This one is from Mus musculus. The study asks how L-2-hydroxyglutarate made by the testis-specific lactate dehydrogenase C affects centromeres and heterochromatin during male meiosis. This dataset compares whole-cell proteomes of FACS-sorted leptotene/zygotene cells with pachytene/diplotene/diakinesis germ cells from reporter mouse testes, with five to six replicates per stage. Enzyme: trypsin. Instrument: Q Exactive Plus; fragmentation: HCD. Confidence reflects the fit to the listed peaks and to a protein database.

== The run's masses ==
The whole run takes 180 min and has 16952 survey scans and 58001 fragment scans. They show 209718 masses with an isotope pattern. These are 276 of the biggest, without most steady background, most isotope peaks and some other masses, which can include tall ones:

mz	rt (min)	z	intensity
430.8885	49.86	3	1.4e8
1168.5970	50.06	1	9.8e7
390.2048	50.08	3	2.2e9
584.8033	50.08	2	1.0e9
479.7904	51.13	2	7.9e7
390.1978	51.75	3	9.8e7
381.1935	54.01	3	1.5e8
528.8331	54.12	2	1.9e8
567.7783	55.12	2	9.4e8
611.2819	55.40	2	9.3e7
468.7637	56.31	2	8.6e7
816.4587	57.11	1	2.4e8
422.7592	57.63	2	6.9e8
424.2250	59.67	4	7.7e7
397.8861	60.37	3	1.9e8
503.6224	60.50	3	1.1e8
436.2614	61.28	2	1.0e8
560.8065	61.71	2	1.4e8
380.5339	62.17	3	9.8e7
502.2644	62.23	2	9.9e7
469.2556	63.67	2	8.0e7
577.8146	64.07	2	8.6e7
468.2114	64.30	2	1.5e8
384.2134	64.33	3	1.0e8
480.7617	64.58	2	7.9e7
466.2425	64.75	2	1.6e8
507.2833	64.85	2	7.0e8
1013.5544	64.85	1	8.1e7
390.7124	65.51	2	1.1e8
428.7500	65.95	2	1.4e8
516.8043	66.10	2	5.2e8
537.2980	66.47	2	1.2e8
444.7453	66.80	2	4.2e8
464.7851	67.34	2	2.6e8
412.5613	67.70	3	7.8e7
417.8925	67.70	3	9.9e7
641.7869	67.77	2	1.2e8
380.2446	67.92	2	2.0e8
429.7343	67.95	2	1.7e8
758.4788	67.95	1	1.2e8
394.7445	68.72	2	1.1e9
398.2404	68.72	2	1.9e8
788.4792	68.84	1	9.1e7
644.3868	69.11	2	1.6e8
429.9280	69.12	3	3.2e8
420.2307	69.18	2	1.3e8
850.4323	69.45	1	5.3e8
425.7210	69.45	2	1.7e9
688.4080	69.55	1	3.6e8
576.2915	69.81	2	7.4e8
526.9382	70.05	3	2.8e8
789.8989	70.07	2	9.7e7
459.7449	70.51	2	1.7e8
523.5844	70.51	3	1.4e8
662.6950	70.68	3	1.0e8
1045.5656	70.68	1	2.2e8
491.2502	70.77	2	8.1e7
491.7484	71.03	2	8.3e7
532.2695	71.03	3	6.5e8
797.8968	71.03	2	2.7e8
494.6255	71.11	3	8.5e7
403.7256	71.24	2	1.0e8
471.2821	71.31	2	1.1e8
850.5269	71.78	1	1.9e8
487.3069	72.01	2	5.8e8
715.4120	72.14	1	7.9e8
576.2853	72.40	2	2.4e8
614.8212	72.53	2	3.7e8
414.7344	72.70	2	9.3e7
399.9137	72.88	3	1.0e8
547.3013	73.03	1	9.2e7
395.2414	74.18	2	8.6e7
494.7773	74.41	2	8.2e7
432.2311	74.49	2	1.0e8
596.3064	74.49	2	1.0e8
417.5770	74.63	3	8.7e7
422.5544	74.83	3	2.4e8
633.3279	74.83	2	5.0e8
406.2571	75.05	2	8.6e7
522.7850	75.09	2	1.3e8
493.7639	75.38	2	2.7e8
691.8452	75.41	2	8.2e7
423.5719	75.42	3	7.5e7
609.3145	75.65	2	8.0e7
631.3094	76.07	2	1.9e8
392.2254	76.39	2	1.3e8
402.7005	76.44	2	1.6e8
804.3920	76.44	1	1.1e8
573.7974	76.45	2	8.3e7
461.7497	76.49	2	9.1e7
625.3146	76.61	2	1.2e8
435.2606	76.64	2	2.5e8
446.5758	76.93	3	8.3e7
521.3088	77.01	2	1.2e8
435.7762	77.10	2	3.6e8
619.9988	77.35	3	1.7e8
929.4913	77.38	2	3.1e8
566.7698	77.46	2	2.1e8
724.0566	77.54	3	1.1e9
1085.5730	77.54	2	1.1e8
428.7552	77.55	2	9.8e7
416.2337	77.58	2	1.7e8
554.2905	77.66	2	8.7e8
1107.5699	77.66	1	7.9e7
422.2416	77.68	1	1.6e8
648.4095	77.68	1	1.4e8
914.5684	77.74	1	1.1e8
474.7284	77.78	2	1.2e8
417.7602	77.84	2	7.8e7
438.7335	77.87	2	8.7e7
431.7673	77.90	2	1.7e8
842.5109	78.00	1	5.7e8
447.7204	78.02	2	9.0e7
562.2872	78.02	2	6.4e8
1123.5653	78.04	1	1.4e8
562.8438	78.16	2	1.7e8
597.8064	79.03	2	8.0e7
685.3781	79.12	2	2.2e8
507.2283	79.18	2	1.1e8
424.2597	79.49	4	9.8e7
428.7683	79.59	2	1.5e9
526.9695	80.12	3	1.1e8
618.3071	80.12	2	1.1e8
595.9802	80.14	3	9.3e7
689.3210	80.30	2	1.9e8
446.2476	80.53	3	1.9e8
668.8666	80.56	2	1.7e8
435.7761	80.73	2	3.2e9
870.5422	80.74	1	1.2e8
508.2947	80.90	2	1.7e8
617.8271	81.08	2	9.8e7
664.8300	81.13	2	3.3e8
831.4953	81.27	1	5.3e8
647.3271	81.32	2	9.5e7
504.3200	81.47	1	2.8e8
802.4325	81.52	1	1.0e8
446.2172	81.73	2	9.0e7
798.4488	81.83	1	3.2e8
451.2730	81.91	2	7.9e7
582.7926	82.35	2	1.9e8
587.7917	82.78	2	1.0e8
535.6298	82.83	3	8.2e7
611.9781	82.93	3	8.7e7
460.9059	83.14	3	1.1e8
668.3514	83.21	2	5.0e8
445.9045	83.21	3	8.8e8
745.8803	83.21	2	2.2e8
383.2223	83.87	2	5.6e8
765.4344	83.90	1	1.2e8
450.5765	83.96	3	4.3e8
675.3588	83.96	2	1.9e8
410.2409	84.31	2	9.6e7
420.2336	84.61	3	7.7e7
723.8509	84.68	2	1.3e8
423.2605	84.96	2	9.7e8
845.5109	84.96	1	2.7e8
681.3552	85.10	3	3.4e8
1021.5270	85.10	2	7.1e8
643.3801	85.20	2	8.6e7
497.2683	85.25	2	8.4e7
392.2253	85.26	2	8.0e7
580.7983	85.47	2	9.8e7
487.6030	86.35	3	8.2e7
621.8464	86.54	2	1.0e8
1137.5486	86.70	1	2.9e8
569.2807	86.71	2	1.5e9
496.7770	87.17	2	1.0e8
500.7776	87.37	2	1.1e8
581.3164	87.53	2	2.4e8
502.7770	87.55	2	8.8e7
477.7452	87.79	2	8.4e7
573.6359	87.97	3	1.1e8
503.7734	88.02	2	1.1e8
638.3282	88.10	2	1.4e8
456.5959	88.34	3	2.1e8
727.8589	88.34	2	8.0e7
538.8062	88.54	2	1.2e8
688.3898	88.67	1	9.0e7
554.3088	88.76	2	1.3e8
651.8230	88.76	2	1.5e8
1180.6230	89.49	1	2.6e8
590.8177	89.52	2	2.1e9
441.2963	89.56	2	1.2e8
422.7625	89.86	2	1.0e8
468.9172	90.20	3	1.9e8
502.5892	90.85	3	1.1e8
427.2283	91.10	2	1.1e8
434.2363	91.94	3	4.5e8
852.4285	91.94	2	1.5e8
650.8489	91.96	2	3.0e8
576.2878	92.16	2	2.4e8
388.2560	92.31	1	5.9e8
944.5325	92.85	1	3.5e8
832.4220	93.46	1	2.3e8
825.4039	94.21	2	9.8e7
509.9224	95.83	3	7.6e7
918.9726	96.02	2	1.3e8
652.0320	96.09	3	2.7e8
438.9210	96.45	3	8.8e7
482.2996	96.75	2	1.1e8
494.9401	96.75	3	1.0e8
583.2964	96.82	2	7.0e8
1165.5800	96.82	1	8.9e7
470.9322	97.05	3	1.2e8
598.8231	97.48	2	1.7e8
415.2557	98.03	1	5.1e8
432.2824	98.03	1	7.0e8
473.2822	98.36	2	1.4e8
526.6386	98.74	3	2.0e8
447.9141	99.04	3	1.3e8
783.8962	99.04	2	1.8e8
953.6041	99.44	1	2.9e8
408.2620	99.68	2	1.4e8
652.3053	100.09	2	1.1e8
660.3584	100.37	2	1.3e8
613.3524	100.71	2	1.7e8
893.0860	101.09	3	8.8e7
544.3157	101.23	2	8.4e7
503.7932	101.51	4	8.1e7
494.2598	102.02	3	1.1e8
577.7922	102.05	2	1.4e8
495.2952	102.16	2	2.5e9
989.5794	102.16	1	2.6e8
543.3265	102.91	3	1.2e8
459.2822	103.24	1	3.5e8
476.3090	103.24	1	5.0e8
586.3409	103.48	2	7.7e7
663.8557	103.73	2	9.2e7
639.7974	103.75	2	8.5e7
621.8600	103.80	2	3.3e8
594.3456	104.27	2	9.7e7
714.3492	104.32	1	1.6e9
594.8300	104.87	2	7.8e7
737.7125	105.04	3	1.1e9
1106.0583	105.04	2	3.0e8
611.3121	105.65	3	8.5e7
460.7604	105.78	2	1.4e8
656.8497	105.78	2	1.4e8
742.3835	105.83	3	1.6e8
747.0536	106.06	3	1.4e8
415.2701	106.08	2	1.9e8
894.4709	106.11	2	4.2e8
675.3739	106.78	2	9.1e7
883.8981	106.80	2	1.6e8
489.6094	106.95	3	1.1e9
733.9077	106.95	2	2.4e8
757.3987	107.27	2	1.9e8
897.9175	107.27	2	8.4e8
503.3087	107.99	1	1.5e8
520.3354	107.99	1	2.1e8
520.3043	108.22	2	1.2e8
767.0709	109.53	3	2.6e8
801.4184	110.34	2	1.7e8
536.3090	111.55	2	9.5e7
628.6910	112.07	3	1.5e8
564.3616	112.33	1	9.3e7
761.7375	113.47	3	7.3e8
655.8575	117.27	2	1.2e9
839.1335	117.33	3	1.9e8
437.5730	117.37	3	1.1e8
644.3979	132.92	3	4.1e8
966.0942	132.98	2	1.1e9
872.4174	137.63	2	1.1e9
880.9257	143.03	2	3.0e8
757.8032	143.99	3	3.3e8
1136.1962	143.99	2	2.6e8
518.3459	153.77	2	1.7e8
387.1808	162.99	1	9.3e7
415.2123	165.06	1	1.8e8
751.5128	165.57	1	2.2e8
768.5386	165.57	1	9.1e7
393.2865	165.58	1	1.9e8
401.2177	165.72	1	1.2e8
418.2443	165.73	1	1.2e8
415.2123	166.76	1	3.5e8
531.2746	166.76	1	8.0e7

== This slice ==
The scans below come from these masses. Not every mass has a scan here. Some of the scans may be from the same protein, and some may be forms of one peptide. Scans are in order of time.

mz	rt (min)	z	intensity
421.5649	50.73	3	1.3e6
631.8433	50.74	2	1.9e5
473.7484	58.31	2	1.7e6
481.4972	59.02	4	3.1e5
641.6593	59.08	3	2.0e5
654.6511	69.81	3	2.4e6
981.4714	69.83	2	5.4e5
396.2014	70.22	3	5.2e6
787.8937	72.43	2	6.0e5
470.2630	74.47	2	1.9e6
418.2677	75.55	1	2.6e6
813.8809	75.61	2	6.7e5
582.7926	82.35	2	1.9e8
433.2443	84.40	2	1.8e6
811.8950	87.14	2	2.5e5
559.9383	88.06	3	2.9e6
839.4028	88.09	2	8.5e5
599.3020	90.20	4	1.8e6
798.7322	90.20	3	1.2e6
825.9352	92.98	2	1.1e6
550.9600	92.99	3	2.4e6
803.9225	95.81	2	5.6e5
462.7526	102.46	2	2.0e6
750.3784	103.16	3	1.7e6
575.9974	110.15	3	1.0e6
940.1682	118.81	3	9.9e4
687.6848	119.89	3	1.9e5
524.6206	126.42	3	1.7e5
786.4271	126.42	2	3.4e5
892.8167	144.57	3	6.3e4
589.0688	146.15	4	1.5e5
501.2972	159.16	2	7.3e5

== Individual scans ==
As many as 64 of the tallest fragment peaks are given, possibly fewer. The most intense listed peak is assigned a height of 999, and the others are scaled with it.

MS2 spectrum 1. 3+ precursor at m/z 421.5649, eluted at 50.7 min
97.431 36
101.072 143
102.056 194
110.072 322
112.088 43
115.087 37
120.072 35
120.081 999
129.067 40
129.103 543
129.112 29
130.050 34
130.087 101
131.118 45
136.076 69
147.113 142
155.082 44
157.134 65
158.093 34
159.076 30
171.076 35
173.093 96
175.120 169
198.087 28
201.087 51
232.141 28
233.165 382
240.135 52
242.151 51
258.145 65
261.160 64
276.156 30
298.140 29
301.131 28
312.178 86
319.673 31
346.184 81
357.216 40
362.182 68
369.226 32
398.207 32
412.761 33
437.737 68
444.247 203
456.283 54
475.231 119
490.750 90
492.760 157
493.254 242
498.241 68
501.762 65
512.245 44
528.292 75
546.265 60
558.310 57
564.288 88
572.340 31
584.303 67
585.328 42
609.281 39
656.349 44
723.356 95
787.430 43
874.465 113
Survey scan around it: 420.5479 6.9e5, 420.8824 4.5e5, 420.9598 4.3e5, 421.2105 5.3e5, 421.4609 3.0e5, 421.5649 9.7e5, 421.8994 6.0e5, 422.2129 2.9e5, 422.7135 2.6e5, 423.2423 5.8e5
Match: FLQSSQKPAEK - 0.99
Protein: Paraneoplastic antigen-like protein 5 (Pnma5, Q5DTT8)
Assigned peaks: 101.072 -> immonium Q | 102.056 -> immonium E | 120.081 -> immonium F | 129.103 -> y(1)-H2O | 130.087 -> y(1)-NH3 | 147.113 -> y(1) | 173.093 -> int(AE-CO) | 201.087 -> int(AE) | 233.165 -> a(2) | 242.151 -> int(LQ) | 258.145 -> y(2)-H2O | 261.160 -> b(2) | 276.156 -> y(2) | 298.140 -> int(PAE) | 437.737 -> y(8)²⁺ | 444.247 -> y(4) | 492.760 -> y(9)-H2O²⁺ | 493.254 -> y(9)-NH3²⁺ | 501.762 -> y(9)²⁺ | 546.265 -> b(5)-NH3 | 558.310 -> y(10)²⁺ | 572.340 -> y(5) | 787.430 -> y(7) | 874.465 -> y(8)

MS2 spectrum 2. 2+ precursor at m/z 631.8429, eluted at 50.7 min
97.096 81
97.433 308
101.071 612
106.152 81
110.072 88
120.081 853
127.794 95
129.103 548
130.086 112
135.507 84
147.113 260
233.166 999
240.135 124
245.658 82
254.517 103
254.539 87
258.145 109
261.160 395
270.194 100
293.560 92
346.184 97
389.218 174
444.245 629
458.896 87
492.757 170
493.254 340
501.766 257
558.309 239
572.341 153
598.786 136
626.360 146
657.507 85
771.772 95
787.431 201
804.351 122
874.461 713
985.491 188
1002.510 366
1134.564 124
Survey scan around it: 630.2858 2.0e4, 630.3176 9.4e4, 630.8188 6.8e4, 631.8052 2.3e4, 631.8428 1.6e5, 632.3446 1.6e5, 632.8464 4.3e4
The same neutral mass as scan 1, at another charge and at about the same time. Shared peaks include that scan's b(2), y(1), y(4), y(5), y(7), y(8), y(9)²⁺ and y(10)²⁺.
Match: FLQSSQKPAEK - 0.99
Protein: Paraneoplastic antigen-like protein 5 (Pnma5, Q5DTT8)
Assigned peaks: 101.071 -> immonium Q | 120.081 -> immonium F | 129.103 -> y(1)-H2O | 130.086 -> y(1)-NH3 | 147.113 -> y(1) | 233.166 -> a(2) | 258.145 -> y(2)-H2O | 261.160 -> b(2) | 389.218 -> b(3) | 444.245 -> y(4) | 492.757 -> y(9)-H2O²⁺ | 493.254 -> y(9)-NH3²⁺ | 501.766 -> y(9)²⁺ | 558.309 -> y(10)²⁺ | 572.341 -> y(5) | 787.431 -> y(7) | 874.461 -> y(8) | 985.491 -> y(9)-NH3

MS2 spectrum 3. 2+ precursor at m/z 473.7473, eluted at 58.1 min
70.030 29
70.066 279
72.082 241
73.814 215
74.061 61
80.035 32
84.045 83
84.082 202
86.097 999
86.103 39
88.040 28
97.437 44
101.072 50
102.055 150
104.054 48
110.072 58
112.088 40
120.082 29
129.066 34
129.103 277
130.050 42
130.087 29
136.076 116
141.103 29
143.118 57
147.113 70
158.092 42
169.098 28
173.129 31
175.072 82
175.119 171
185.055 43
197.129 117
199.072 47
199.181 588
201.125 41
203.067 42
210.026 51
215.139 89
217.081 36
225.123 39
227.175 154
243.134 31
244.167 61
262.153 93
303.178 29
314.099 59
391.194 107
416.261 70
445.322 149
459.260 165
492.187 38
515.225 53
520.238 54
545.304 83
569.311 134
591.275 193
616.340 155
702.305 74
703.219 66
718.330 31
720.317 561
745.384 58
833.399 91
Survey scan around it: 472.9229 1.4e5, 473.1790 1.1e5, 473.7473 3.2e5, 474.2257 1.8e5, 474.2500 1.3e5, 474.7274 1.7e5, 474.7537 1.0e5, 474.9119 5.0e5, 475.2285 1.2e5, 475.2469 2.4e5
Match: IIEAEESR - 0.99
Protein: DnaJ homolog subfamily C member 11 (Dnajc11, Q5U458)
Assigned peaks: 84.045 -> immonium E-H2O | 86.097 -> immonium L/I | 102.055 -> immonium E | 112.088 -> immonium R-NH3 | 158.092 -> y(1)-NH3 | 175.119 -> y(1) | 199.072 -> int(ES-H2O) | 199.181 -> a(2) | 215.139 -> int(IE-CO) | 217.081 -> int(ES) | 225.123 -> int(IE-H2O) | 227.175 -> b(2) | 243.134 -> int(IE) | 262.153 -> y(2) | 391.194 -> y(3) | 520.238 -> y(4) | 591.275 -> y(5) | 702.305 -> y(6)-H2O | 720.317 -> y(6) | 833.399 -> y(7)

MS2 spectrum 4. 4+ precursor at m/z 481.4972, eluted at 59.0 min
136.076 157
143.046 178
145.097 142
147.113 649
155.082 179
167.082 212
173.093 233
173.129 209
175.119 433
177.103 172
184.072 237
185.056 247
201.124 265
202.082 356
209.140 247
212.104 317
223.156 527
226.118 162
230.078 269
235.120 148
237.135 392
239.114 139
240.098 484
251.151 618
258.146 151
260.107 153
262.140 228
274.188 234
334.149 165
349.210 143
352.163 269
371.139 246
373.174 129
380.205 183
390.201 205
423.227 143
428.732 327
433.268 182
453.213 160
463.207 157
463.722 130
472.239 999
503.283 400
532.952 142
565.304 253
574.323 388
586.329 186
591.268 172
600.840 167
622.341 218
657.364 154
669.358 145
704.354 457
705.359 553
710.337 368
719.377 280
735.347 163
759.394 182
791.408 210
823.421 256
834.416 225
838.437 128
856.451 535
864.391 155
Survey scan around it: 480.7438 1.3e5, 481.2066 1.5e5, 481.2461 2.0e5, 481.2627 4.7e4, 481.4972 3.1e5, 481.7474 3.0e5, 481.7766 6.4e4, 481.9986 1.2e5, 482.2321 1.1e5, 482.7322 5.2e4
Match: NDPNKQEQIPHSSVTTK - 0.90
Protein: Paraneoplastic antigen-like protein 5 (Pnma5, Q5DTT8)
Assigned peaks: 147.113 -> y(1) | 202.082 -> a(2) | 230.078 -> b(2) | 349.210 -> y(3) | 380.205 -> y(7)²⁺ | 428.732 -> y(8)²⁺ | 532.952 -> y(14)³⁺ | 565.304 -> y(15)³⁺ | 622.341 -> y(6) | 838.437 -> y(8)-H2O | 856.451 -> y(8)

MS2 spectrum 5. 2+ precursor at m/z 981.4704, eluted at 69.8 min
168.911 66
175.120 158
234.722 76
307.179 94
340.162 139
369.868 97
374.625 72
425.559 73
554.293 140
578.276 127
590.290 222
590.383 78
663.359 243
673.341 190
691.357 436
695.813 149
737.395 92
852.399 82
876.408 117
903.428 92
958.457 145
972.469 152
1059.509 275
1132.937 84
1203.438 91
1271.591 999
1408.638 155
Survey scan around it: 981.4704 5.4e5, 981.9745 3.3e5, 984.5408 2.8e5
Match: LPNQTHPDTPVGDESQAR - 0.90
Protein: Serine--tRNA ligase, mitochondrial (Sars2, Q9JJL8)
Assigned peaks: 175.120 -> y(1) | 307.179 -> b(3)-H2O | 340.162 -> int(PNQ) | 554.293 -> b(5) | 590.290 -> y(5) | 663.359 -> a(6) | 673.341 -> b(6)-H2O | 691.357 -> b(6) | 695.813 -> y(13)-H2O²⁺ | 876.408 -> y(16)²⁺ | 903.428 -> b(8) | 958.457 -> y(9) | 972.469 -> parent-H2O²⁺ | 1059.509 -> y(10) | 1271.591 -> y(12) | 1408.638 -> y(13)

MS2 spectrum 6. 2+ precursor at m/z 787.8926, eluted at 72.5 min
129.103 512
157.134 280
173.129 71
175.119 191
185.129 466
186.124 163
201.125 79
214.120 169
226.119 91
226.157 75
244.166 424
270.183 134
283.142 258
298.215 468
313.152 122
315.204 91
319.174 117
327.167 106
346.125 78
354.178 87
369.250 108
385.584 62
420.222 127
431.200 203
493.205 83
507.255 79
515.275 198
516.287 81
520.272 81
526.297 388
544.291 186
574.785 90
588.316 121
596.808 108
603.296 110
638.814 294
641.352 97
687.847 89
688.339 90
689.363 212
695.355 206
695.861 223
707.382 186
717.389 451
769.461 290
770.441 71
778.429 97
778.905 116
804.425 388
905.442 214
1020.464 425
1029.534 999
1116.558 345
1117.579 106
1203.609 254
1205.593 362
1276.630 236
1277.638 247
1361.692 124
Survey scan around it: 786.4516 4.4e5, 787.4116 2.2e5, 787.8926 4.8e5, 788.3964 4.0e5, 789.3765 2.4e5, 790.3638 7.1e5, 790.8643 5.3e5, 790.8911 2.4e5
Match: VNGTSSPQSPLSTSGR - 0.99
Protein: Apoptosis-stimulating of p53 protein 1 (Ppp1r13b, Q62415)
Assigned peaks: 175.119 -> y(1) | 186.124 -> a(2) | 214.120 -> b(2) | 313.152 -> int(SPQ) | 319.174 -> y(3) | 354.178 -> b(4)-H2O | 420.222 -> y(4) | 507.255 -> y(5) | 515.275 -> y(10)²⁺ | 717.389 -> y(7) | 804.425 -> y(8) | 1029.534 -> y(10) | 1116.558 -> y(11) | 1203.609 -> y(12) | 1361.692 -> y(14)
Likely also present: ALLAGKDSETGENIR, 2+, precursor 787.42. Ions: 185.129 -> b(2) | 298.215 -> b(3) | 369.250 -> b(4) | 588.316 -> y(5) | 689.363 -> y(6) | 905.442 -> y(8) | 1020.464 -> y(9)

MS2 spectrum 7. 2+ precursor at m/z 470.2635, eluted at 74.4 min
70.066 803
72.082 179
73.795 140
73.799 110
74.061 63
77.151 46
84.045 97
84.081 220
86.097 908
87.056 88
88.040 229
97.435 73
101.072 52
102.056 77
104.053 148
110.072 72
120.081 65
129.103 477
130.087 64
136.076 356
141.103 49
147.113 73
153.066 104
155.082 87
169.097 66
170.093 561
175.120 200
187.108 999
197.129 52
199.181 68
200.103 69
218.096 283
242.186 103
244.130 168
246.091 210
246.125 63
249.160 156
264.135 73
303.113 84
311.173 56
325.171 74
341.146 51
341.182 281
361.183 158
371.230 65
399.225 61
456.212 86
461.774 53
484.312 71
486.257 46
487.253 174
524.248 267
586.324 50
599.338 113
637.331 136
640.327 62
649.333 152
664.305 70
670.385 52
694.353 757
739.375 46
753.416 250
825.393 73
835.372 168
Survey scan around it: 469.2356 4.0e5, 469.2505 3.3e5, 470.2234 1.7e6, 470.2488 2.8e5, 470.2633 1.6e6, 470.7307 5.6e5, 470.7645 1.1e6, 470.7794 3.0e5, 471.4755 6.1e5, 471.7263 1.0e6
Match: LKELDPGPA - 0.99
Protein: Vacuolar ATPase assembly protein VMA22 (Vma22, Q8VE99)
Assigned peaks: 70.066 -> immonium P | 84.045 -> immonium E-H2O | 84.081 -> immonium K-NH3 | 86.097 -> immonium L/I | 88.040 -> immonium D | 102.056 -> immonium E | 169.097 -> y(2)-H2O | 187.108 -> y(2) | 242.186 -> b(2) | 244.130 -> y(3) | 341.182 -> y(4) | 371.230 -> b(3) | 456.212 -> y(5) | 484.312 -> b(4) | 486.257 -> int(KELD) | 599.338 -> b(5) | 753.416 -> b(7)

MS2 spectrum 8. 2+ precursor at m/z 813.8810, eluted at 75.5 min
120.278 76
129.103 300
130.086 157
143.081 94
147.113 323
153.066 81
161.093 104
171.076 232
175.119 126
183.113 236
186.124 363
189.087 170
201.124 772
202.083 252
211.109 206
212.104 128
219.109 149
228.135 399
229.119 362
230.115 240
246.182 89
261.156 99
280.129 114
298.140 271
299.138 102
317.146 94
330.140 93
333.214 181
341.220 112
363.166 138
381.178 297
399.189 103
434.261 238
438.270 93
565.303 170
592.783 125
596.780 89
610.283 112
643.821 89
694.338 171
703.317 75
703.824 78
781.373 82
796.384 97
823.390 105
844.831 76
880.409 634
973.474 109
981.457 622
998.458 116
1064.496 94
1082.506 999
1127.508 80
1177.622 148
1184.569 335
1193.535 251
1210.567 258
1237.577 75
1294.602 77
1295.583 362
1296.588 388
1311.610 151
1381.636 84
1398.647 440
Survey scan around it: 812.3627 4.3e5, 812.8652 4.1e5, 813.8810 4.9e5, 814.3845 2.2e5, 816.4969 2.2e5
Match: EVSTQTTGEEMTSVK - 0.99
Protein: Paraneoplastic antigen-like protein 5 (Pnma5, Q5DTT8)
Assigned peaks: 129.103 -> y(1)-H2O | 130.086 -> y(1)-NH3 | 147.113 -> y(1) | 161.093 -> int(ST-CO) | 171.076 -> int(ST-H2O) | 189.087 -> int(ST) | 201.124 -> a(2) | 211.109 -> b(2)-H2O | 212.104 -> int(TQ-H2O) | 229.119 -> b(2) | 230.115 -> int(TQ) | 246.182 -> y(2) | 298.140 -> b(3)-H2O | 299.138 -> int(STQ-H2O) | 317.146 -> int(STQ) | 333.214 -> y(3) | 399.189 -> b(4)-H2O | 434.261 -> y(4) | 565.303 -> y(5) | 596.780 -> y(11)-H2O²⁺ | 823.390 -> y(7) | 880.409 -> y(8) | 981.457 -> y(9) | 1064.496 -> y(10)-H2O | 1082.506 -> y(10) | 1193.535 -> y(11)-NH3 | 1210.567 -> y(11) | 1311.610 -> y(12) | 1398.647 -> y(13)

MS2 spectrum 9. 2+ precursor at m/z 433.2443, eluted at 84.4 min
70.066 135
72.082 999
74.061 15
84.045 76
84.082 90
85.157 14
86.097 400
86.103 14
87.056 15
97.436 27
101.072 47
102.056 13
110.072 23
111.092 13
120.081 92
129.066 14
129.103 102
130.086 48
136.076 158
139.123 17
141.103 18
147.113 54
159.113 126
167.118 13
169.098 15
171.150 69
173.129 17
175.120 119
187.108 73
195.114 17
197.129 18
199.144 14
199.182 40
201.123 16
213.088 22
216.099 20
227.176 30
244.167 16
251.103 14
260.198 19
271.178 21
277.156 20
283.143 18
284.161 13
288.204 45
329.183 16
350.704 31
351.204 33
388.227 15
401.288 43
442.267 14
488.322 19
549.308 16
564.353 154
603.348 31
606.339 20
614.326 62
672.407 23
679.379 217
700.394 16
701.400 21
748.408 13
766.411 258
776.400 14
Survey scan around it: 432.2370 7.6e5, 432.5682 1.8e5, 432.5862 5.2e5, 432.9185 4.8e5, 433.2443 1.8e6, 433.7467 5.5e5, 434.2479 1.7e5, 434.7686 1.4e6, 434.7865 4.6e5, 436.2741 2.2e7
Match: VSDYLLR - 0.99
Protein: Paraneoplastic antigen-like protein 5 (Pnma5, Q5DTT8)
Assigned peaks: 72.082 -> immonium V | 86.097 -> immonium L/I | 136.076 -> immonium Y | 159.113 -> a(2) | 169.098 -> b(2)-H2O | 175.120 -> y(1) | 187.108 -> b(2) | 199.182 -> int(LL-CO) | 227.176 -> int(LL) | 271.178 -> y(2)-NH3 | 277.156 -> int(YL) | 288.204 -> y(2) | 401.288 -> y(3) | 564.353 -> y(4) | 679.379 -> y(5) | 748.408 -> y(6)-H2O | 766.411 -> y(6)

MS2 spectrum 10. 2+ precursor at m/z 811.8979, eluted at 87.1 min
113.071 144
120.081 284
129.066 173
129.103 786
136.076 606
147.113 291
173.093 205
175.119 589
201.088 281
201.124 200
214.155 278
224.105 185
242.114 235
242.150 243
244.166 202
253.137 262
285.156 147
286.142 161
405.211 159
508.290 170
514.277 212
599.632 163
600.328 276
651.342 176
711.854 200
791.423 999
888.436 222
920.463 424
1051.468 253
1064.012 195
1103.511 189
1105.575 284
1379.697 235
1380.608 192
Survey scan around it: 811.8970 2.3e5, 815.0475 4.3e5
Match: AETDTGKEPWGLYR - 0.90
Protein: Serine--tRNA ligase, mitochondrial (Sars2, Q9JJL8)
Assigned peaks: 136.076 -> immonium Y | 173.093 -> a(2) | 175.119 -> y(1) | 201.088 -> b(2) | 508.290 -> y(4) | 711.854 -> y(12)²⁺ | 791.423 -> y(6) | 920.463 -> y(7) | 1105.575 -> y(9)

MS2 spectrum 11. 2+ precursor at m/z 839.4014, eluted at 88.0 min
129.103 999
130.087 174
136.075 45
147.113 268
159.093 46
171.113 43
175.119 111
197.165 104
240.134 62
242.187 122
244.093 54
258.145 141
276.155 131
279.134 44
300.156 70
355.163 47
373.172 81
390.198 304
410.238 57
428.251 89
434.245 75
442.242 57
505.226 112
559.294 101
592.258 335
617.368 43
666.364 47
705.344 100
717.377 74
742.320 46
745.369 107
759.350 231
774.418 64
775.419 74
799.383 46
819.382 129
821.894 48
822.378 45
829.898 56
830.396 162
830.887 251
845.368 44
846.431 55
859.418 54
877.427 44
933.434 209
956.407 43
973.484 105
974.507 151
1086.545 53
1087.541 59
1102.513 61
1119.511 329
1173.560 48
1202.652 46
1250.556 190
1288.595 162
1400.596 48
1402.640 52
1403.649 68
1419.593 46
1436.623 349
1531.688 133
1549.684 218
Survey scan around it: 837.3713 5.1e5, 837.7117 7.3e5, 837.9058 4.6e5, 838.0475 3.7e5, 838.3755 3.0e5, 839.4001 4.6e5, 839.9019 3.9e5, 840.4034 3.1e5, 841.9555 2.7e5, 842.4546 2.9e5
Match: KLGEMWNNLSDNEK - 0.99
Protein: High mobility group protein B3 (Hmgb3, O54879)
Assigned peaks: 129.103 -> y(1)-H2O | 130.087 -> y(1)-NH3 | 147.113 -> y(1) | 159.093 -> immonium W | 171.113 -> int(LG) | 242.187 -> b(2) | 244.093 -> int(NE) | 258.145 -> y(2)-H2O | 276.155 -> y(2) | 300.156 -> int(LGE) | 373.172 -> y(3)-NH3 | 390.198 -> y(3) | 410.238 -> b(4)-H2O | 428.251 -> b(4) | 505.226 -> y(4) | 559.294 -> b(5) | 592.258 -> y(5) | 705.344 -> y(6) | 717.377 -> a(6) | 745.369 -> b(6) | 819.382 -> y(7) | 830.396 -> parent-H2O²⁺ | 830.887 -> parent-NH3²⁺ | 859.418 -> b(7) | 933.434 -> y(8) | 1086.545 -> b(9) | 1087.541 -> b(9) isotope | 1119.511 -> y(9) | 1173.560 -> b(10) | 1250.556 -> y(10) | 1288.595 -> b(11) | 1402.640 -> b(12) | 1403.649 -> b(12) isotope | 1419.593 -> y(12)-NH3 | 1436.623 -> y(12) | 1531.688 -> b(13) | 1549.684 -> y(13)

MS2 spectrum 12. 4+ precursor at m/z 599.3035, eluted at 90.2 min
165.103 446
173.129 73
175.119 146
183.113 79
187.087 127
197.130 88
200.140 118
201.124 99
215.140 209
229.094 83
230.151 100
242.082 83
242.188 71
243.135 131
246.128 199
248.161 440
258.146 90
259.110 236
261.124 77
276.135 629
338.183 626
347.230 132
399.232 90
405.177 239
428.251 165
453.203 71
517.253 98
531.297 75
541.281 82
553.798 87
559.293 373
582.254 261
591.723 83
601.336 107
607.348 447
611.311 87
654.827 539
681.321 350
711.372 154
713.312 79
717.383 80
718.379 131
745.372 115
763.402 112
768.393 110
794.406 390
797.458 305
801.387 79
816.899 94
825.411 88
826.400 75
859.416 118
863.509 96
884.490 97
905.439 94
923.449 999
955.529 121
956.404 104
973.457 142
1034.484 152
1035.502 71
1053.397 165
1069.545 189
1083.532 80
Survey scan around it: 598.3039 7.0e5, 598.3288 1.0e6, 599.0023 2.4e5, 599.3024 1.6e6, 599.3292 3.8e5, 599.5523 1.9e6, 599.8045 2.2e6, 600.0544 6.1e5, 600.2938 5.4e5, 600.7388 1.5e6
Relative to scan 11, this peptide measures about 716.40 Da heavier. The peaks in common include that scan's b(2), b(4), b(5), b(6) and b(7). Moved by the same mass: that scan's y(1) to 863.509 (y(7) here).
Match: KLGEMWNNLSDNEKQPYVTK - 0.99
Protein: High mobility group protein B3 (Hmgb3, O54879)
Assigned peaks: 230.151 -> y(2)-H2O | 242.188 -> b(2) | 248.161 -> y(2) | 347.230 -> y(3) | 428.251 -> b(4) | 531.297 -> a(5) | 541.281 -> b(5)-H2O | 553.798 -> y(9)²⁺ | 559.293 -> b(5) | 607.348 -> y(5) | 611.311 -> y(10)²⁺ | 654.827 -> y(11)²⁺ | 711.372 -> y(12)²⁺ | 717.383 -> a(6) | 718.379 -> y(6)-NH3 | 745.372 -> b(6) | 768.393 -> y(13)²⁺ | 816.899 -> y(14)-NH3²⁺ | 825.411 -> y(14)²⁺ | 859.416 -> b(7) | 863.509 -> y(7) | 973.457 -> b(8)

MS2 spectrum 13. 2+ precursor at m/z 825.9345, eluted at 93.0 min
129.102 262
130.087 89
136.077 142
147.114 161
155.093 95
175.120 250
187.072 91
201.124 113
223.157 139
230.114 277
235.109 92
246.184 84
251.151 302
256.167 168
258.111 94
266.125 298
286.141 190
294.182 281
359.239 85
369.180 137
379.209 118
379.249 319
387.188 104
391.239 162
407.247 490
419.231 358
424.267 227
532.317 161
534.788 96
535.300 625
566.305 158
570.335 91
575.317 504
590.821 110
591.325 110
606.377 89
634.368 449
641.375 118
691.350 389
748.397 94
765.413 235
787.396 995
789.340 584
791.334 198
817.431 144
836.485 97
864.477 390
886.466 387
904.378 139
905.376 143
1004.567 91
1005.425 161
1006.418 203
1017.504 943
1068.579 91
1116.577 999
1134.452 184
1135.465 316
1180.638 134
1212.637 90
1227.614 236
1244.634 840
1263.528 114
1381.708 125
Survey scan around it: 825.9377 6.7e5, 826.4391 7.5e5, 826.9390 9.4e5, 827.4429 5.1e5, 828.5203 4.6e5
Match: GVLHQVMVPDSEALR - 0.90
Protein: DnaJ homolog subfamily C member 11 (Dnajc11, Q5U458)
Assigned peaks: 129.102 -> a(2) | 175.120 -> y(1) | 223.157 -> int(LH-CO) | 251.151 -> int(LH) | 266.125 -> int(HQ) | 359.239 -> y(3) | 379.209 -> int(LHQ) | 535.300 -> b(5) | 575.317 -> y(5) | 606.377 -> a(6) | 634.368 -> b(6) | 691.350 -> y(12)²⁺ | 765.413 -> b(7) | 787.396 -> y(7) | 817.431 -> parent-NH3²⁺ | 836.485 -> a(8) | 864.477 -> b(8) | 886.466 -> y(8) | 1017.504 -> y(9) | 1116.577 -> y(10) | 1227.614 -> y(11)-NH3 | 1244.634 -> y(11)

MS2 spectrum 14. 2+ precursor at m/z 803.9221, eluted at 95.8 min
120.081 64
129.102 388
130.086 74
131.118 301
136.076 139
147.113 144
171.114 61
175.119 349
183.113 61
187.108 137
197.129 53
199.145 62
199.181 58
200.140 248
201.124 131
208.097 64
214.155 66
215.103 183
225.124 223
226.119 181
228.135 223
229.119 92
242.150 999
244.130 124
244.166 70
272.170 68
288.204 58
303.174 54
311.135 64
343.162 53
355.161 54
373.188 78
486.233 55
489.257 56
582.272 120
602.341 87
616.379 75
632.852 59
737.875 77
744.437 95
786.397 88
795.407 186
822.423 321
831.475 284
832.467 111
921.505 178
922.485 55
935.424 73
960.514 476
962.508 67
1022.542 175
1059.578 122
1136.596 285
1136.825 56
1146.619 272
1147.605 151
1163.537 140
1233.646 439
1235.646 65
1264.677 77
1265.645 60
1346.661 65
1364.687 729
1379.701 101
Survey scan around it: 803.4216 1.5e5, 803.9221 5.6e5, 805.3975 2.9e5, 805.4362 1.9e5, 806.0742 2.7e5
Match: NLDKNTVGYLQWR - 0.99
Protein: DnaJ homolog subfamily C member 11 (Dnajc11, Q5U458)
Assigned peaks: 136.076 -> immonium Y | 175.119 -> y(1) | 200.140 -> a(2) | 228.135 -> b(2) | 343.162 -> b(3) | 489.257 -> y(3) | 602.341 -> y(4) | 632.852 -> y(10)²⁺ | 795.407 -> parent-NH3²⁺ | 822.423 -> y(6) | 921.505 -> y(7) | 1022.542 -> y(8) | 1136.596 -> y(9) | 1264.677 -> y(10) | 1379.701 -> y(11)
Likely also present: IQMSSVESQNTLLR, 2+, precursor 803.42. Ions: 242.150 -> b(2) | 288.204 -> y(2) | 373.188 -> b(3) | 616.379 -> y(5) | 744.437 -> y(6) | 831.475 -> y(7) | 960.514 -> y(8) | 1059.578 -> y(9) | 1146.619 -> y(10) | 1233.646 -> y(11) | 1364.687 -> y(12)

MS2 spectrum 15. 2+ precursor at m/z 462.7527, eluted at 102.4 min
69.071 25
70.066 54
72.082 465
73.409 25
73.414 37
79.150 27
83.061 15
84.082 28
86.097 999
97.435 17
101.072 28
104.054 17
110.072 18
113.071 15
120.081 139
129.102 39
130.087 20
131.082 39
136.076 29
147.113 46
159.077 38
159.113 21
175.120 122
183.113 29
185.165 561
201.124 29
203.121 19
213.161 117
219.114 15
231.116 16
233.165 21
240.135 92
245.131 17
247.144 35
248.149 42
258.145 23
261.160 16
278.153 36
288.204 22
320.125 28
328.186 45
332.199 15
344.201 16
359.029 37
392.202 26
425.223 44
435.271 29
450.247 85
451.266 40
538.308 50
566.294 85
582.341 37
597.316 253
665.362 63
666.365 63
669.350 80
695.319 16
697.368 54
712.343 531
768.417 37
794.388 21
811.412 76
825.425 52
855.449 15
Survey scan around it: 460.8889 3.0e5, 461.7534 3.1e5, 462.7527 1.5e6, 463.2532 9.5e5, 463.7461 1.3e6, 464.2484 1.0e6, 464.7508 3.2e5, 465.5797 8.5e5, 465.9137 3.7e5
Match: VIDFGFAR - 0.99
Protein: Ribosomal protein S6 kinase alpha-5 (Rps6ka5, Q8C050)
Assigned peaks: 72.082 -> immonium V | 86.097 -> immonium L/I | 120.081 -> immonium F | 175.120 -> y(1) | 185.165 -> a(2) | 213.161 -> b(2) | 219.114 -> int(FA) | 320.125 -> int(DFG) | 328.186 -> b(3) | 450.247 -> y(4) | 597.316 -> y(5) | 695.319 -> y(6)-NH3 | 712.343 -> y(6) | 825.425 -> y(7)
Likely also present: ASVMLFMK, 2+, precursor 463.75. Ions: 147.113 -> y(1) | 159.077 -> b(2) | 258.145 -> b(3) | 278.153 -> y(2) | 425.223 -> y(3) | 538.308 -> y(4) | 669.350 -> y(5) | 768.417 -> y(6) | 855.449 -> y(7)

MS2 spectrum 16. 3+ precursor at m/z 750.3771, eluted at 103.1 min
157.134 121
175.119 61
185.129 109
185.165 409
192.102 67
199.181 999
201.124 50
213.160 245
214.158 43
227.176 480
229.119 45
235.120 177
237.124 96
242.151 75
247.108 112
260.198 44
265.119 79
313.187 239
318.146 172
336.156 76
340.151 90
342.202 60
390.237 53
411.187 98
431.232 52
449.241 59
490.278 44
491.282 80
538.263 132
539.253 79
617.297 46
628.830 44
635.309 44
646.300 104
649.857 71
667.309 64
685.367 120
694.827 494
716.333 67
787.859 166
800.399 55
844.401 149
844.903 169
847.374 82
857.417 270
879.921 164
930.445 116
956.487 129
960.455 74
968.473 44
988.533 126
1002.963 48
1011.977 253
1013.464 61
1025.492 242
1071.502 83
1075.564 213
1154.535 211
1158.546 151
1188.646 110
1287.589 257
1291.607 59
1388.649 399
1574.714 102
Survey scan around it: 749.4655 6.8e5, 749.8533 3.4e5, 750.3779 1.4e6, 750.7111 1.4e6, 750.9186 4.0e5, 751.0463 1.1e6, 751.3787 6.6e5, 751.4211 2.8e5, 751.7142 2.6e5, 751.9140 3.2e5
Match: IIYTALGEPHEGSTLESFRE - 0.99
Protein: Paraneoplastic antigen-like protein 5 (Pnma5, Q5DTT8)
Assigned peaks: 199.181 -> a(2) | 227.176 -> b(2) | 235.120 -> int(PH) | 237.124 -> int(YT-CO) | 242.151 -> int(ALG) | 247.108 -> int(YT-H2O) | 265.119 -> int(YT) | 318.146 -> int(YTA-H2O) | 336.156 -> int(YTA) | 390.237 -> b(3) | 449.241 -> int(IYTA) | 538.263 -> y(4) | 646.300 -> y(11)²⁺ | 667.309 -> y(5) | 694.827 -> y(12)²⁺ | 787.859 -> y(14)²⁺ | 844.401 -> y(15)²⁺ | 844.903 -> y(15)²⁺ isotope | 879.921 -> y(16)²⁺ | 930.445 -> y(17)²⁺ | 968.473 -> y(8) | 1002.963 -> y(18)-H2O²⁺ | 1011.977 -> y(18)²⁺ | 1025.492 -> y(9) | 1154.535 -> y(10) | 1388.649 -> y(12) | 1574.714 -> y(14)
Likely also present: AIQLSGTEQLEALK, 2+, precursor 750.92. Ions: 185.129 -> b(2) | 260.198 -> y(2) | 313.187 -> b(3) | 988.533 -> y(9) | 1075.564 -> y(10) | 1188.646 -> y(11)

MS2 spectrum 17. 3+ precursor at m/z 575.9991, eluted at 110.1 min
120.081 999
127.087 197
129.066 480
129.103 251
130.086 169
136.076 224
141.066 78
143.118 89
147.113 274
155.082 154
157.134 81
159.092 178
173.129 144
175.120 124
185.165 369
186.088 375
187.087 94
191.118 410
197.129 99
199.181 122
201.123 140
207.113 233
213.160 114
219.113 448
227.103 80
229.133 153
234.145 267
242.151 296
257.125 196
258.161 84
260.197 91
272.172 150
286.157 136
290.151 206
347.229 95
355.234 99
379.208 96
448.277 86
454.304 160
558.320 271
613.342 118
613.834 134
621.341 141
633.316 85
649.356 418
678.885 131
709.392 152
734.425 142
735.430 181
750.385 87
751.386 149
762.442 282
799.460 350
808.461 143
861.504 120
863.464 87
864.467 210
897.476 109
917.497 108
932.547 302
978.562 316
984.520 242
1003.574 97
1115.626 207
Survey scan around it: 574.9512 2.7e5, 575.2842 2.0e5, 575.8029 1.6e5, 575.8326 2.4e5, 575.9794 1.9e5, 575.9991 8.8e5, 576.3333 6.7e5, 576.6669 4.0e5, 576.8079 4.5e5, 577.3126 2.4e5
Match: GAGALLQHGLVNFTLSK - 0.90
Protein: Serine--tRNA ligase, mitochondrial (Sars2, Q9JJL8)
Assigned peaks: 120.081 -> immonium F | 129.066 -> b(2) | 129.103 -> y(1)-H2O | 130.086 -> y(1)-NH3 | 147.113 -> y(1) | 173.129 -> int(LS-CO) | 185.165 -> int(LV-CO) | 186.088 -> b(3) | 201.123 -> int(LS) | 213.160 -> int(LV) | 229.133 -> a(4) | 234.145 -> y(2) | 242.151 -> int(LQ) | 257.125 -> b(4) | 347.229 -> y(3) | 355.234 -> int(LLQ) | 448.277 -> y(4) | 558.320 -> y(10)²⁺ | 613.342 -> y(11)-H2O²⁺ | 613.834 -> y(11)-NH3²⁺ | 678.885 -> y(12)²⁺ | 709.392 -> y(6) | 735.430 -> y(13)²⁺ | 762.442 -> y(14)-NH3²⁺ | 799.460 -> y(15)²⁺ | 808.461 -> y(7) | 978.562 -> y(9) | 1115.626 -> y(10)
Likely also present: APSYIEIFGR, 2+, precursor 576.81. Ions: 175.120 -> y(1) | 379.208 -> y(3) | 621.341 -> y(5) | 734.425 -> y(6) | 984.520 -> y(8)

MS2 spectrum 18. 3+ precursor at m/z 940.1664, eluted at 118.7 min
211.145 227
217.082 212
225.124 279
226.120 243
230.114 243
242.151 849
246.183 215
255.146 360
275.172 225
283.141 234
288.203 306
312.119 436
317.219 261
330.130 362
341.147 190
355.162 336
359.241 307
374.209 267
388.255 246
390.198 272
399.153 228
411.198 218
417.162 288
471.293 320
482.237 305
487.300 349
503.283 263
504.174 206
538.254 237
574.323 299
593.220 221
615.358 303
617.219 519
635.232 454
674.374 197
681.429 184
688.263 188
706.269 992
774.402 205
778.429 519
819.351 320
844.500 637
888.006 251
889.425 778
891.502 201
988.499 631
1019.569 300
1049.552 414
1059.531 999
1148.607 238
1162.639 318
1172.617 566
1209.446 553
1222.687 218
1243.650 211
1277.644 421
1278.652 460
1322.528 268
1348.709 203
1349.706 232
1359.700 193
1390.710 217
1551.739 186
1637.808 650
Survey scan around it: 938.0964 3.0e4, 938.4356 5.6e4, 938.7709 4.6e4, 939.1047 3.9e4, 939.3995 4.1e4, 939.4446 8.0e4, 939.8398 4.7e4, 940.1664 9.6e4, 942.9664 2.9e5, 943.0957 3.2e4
Match: KQLTPLYPQETQLEEQLYQQALR with an M+1 precursor - 0.90
Protein: Serine--tRNA ligase, mitochondrial (Sars2, Q9JJL8)
Assigned peaks: 288.203 -> y(2) | 359.241 -> y(3) | 471.293 -> b(4) | 487.300 -> y(4) | 615.358 -> y(5) | 681.429 -> b(6) | 778.429 -> y(6) | 844.500 -> b(7) | 891.502 -> y(7) | 1019.569 -> y(8) | 1148.607 -> y(9) | 1277.644 -> y(10) | 1278.652 -> y(10) isotope

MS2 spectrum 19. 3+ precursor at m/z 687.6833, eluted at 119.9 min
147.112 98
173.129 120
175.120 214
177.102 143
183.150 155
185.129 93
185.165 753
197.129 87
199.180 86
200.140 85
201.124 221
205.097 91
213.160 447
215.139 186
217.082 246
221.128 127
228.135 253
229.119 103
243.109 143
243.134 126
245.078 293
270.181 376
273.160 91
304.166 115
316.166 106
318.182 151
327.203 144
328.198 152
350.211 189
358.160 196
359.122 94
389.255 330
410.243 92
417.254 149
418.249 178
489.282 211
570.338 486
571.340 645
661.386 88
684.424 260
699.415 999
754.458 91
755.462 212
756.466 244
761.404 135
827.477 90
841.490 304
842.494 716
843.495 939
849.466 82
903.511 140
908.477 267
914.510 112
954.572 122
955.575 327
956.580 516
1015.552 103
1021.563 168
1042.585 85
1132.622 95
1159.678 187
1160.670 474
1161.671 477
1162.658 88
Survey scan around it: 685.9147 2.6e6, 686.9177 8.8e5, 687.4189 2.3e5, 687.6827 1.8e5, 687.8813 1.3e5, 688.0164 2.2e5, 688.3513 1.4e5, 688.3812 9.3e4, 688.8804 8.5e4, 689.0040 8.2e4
Match: DENPFASLTATSQPIATAAR - 0.90
Protein: Ubiquitin conjugation factor E4 B (Ube4b, Q9ES00)
Assigned peaks: 175.120 -> y(1) | 217.082 -> a(2) | 245.078 -> b(2) | 350.211 -> y(7)²⁺ | 359.122 -> b(3) | 418.249 -> y(4) | 489.282 -> y(5) | 699.415 -> y(7) | 827.477 -> y(8) | 914.510 -> y(9) | 1015.552 -> y(10)

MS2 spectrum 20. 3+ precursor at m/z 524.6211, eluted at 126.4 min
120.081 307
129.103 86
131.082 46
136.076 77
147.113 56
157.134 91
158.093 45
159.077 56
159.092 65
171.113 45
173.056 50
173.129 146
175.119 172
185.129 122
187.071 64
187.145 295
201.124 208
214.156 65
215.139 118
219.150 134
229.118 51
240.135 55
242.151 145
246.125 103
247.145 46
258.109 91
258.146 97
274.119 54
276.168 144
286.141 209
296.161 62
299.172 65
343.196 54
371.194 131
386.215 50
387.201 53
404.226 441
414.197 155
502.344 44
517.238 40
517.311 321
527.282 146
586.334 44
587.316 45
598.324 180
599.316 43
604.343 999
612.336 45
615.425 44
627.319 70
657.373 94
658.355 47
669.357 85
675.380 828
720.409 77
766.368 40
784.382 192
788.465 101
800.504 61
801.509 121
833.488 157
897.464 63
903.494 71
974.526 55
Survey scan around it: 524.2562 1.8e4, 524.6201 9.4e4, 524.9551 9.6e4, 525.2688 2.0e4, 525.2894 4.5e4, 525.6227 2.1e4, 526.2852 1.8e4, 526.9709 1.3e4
Match: DGLQLAADIASLQTR - 0.99
Protein: Vacuolar ATPase assembly protein VMA22 (Vma22, Q8VE99)
Assigned peaks: 131.082 -> int(AS-CO) | 157.134 -> int(LA-CO) | 158.093 -> y(1)-NH3 | 159.077 -> int(AS) | 171.113 -> int(GL) | 173.056 -> b(2) | 173.129 -> int(SL-CO) | 175.119 -> y(1) | 185.129 -> int(LA) | 187.071 -> int(AD) | 201.124 -> int(SL) | 214.156 -> int(LQ-CO) | 229.118 -> int(DI) | 242.151 -> int(LQ) | 258.109 -> int(AAD) | 258.146 -> a(3) | 276.168 -> y(2) | 286.141 -> b(3) | 299.172 -> int(GLQ) | 343.196 -> int(LQT) | 371.194 -> int(LAAD) | 386.215 -> y(3)-H2O | 387.201 -> y(3)-NH3 | 404.226 -> y(3) | 414.197 -> b(4) | 517.311 -> y(4) | 527.282 -> b(5) | 586.334 -> y(5)-H2O | 587.316 -> y(5)-NH3 | 598.324 -> b(6) | 604.343 -> y(5) | 657.373 -> y(6)-H2O | 658.355 -> y(6)-NH3 | 669.357 -> b(7) | 675.380 -> y(6) | 766.368 -> b(8)-H2O | 784.382 -> b(8) | 788.465 -> y(7) | 897.464 -> b(9) | 903.494 -> y(8) | 974.526 -> y(9)

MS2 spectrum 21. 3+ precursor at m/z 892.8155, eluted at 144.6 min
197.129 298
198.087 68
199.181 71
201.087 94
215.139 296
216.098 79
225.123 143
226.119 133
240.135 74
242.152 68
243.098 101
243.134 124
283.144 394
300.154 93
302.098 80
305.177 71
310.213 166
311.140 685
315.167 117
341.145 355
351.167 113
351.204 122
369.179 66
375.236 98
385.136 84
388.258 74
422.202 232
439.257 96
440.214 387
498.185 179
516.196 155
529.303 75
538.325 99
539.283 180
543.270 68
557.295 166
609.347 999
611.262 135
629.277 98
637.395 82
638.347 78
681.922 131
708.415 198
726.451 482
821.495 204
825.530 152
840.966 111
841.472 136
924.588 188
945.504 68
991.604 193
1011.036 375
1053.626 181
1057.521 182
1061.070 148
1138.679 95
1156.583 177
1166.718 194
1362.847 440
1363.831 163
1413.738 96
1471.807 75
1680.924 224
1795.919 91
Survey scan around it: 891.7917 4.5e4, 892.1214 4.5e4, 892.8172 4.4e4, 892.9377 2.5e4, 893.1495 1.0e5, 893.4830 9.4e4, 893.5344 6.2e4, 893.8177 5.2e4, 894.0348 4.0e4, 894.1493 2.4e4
Match: ELGSAVVPQDPLNW(+31.99)FGILVPHSLR - 0.85
Protein: Vacuolar ATPase assembly protein VMA22 (Vma22, Q8VE99)
Assigned peaks: 198.087 -> int(GSA-H2O) | 215.139 -> a(2) | 216.098 -> int(GSA) | 225.123 -> b(2)-H2O | 243.134 -> b(2) | 300.154 -> b(3) | 305.177 -> y(5)²⁺ | 310.213 -> int(LVP) | 315.167 -> int(GSAV) | 341.145 -> int(PQD) | 369.179 -> b(4)-H2O | 375.236 -> y(3) | 440.214 -> b(5)-H2O | 539.283 -> b(6)-H2O | 557.295 -> b(6) | 609.347 -> y(5) | 638.347 -> b(7)-H2O | 708.415 -> y(6) | 821.495 -> y(7) | 840.966 -> y(14)²⁺ | 841.472 -> y(14)²⁺ isotope | 991.604 -> y(9) | 1011.036 -> y(17)²⁺ | 1138.679 -> y(10) | 1680.924 -> y(14)

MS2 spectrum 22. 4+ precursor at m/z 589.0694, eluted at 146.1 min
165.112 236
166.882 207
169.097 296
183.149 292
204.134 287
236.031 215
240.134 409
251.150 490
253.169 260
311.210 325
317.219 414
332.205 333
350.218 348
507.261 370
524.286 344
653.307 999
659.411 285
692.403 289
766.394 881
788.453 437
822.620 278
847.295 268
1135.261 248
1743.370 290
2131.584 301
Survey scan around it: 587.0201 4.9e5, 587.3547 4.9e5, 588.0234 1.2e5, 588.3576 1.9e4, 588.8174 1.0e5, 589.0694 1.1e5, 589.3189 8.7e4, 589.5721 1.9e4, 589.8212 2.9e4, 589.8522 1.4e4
Match: no confident match

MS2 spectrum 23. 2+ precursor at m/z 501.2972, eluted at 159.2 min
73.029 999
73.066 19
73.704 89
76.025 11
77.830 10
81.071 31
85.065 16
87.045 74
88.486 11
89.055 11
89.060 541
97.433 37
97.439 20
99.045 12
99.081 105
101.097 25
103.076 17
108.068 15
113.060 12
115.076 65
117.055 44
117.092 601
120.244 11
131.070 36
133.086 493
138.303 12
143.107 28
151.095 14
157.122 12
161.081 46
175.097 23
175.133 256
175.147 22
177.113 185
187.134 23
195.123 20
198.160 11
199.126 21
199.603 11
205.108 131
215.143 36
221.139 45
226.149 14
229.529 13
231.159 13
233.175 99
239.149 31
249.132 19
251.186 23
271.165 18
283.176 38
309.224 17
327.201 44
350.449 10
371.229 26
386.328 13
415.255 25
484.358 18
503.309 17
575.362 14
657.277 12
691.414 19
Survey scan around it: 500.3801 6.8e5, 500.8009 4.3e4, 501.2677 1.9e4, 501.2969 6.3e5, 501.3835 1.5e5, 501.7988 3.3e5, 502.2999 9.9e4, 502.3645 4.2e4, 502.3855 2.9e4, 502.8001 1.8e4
Match: no reliable match

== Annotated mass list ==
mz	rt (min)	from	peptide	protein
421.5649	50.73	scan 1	FLQSSQKPAEK	Pnma5
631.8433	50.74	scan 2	FLQSSQKPAEK	Pnma5
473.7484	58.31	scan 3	IIEAEESR	Dnajc11
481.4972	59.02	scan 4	NDPNKQEQIPHSSVTTK	Pnma5
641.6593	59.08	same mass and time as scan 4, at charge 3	NDPNKQEQIPHSSVTTK	Pnma5
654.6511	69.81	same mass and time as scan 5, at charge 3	LPNQTHPDTPVGDESQAR	Sars2
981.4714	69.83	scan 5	LPNQTHPDTPVGDESQAR	Sars2
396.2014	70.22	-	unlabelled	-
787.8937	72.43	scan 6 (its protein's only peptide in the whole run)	VNGTSSPQSPLSTSGR	Ppp1r13b (rests on one peptide)
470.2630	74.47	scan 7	LKELDPGPA	Vma22
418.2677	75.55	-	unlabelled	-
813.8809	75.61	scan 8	EVSTQTTGEEMTSVK	Pnma5
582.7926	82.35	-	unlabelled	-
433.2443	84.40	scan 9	VSDYLLR	Pnma5
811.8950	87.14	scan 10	AETDTGKEPWGLYR	Sars2
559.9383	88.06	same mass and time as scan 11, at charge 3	KLGEMWNNLSDNEK	Hmgb3
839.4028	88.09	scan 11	KLGEMWNNLSDNEK	Hmgb3
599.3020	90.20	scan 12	KLGEMWNNLSDNEKQPYVTK	Hmgb3
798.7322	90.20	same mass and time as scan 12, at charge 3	KLGEMWNNLSDNEKQPYVTK	Hmgb3
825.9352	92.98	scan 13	GVLHQVMVPDSEALR	Dnajc11
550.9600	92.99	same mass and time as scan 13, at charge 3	GVLHQVMVPDSEALR	Dnajc11
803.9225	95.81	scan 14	NLDKNTVGYLQWR	Dnajc11
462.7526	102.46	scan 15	VIDFGFAR	Rps6ka5
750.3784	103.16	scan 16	IIYTALGEPHEGSTLESFRE	Pnma5
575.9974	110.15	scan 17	GAGALLQHGLVNFTLSK	Sars2
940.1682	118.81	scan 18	KQLTPLYPQETQLEEQLYQQALR with an M+1 precursor	Sars2
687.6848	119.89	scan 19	DENPFASLTATSQPIATAAR	Ube4b
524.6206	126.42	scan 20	DGLQLAADIASLQTR	Vma22
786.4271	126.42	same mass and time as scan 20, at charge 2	DGLQLAADIASLQTR	Vma22
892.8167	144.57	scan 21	ELGSAVVPQDPLNW(+31.99)FGILVPHSLR	Vma22
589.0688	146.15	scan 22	unlabelled	-
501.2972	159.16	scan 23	unlabelled	-

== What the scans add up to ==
- Scans 1, 2, 4, 8, 9 and 16: 5 peptides of Paraneoplastic antigen-like protein 5 (Pnma5, Q5DTT8). These scans cover residues 249-266, 366-380, 488-504 and 599-618 of its 618 residues.
- Scans 3, 13 and 14: 3 peptides of DnaJ homolog subfamily C member 11 (Dnajc11, Q5U458). These scans cover residues 261-273, 452-459 and 533-547 of its 559 residues.
- Scans 5, 10, 17 and 18: 4 peptides of Serine--tRNA ligase, mitochondrial (Sars2, Q9JJL8). These scans cover residues 147-187, 233-249 and 331-344 of its 518 residues.
- Scans 7, 20 and 21: 3 peptides of Vacuolar ATPase assembly protein VMA22 (Vma22, Q8VE99). These scans cover residues 112-135, 143-157 and 172-180 of its 180 residues.
- Scans 11 and 12: 2 peptides of High mobility group protein B3 (Hmgb3, O54879). These scans cover residues 126-145 of its 200 residues.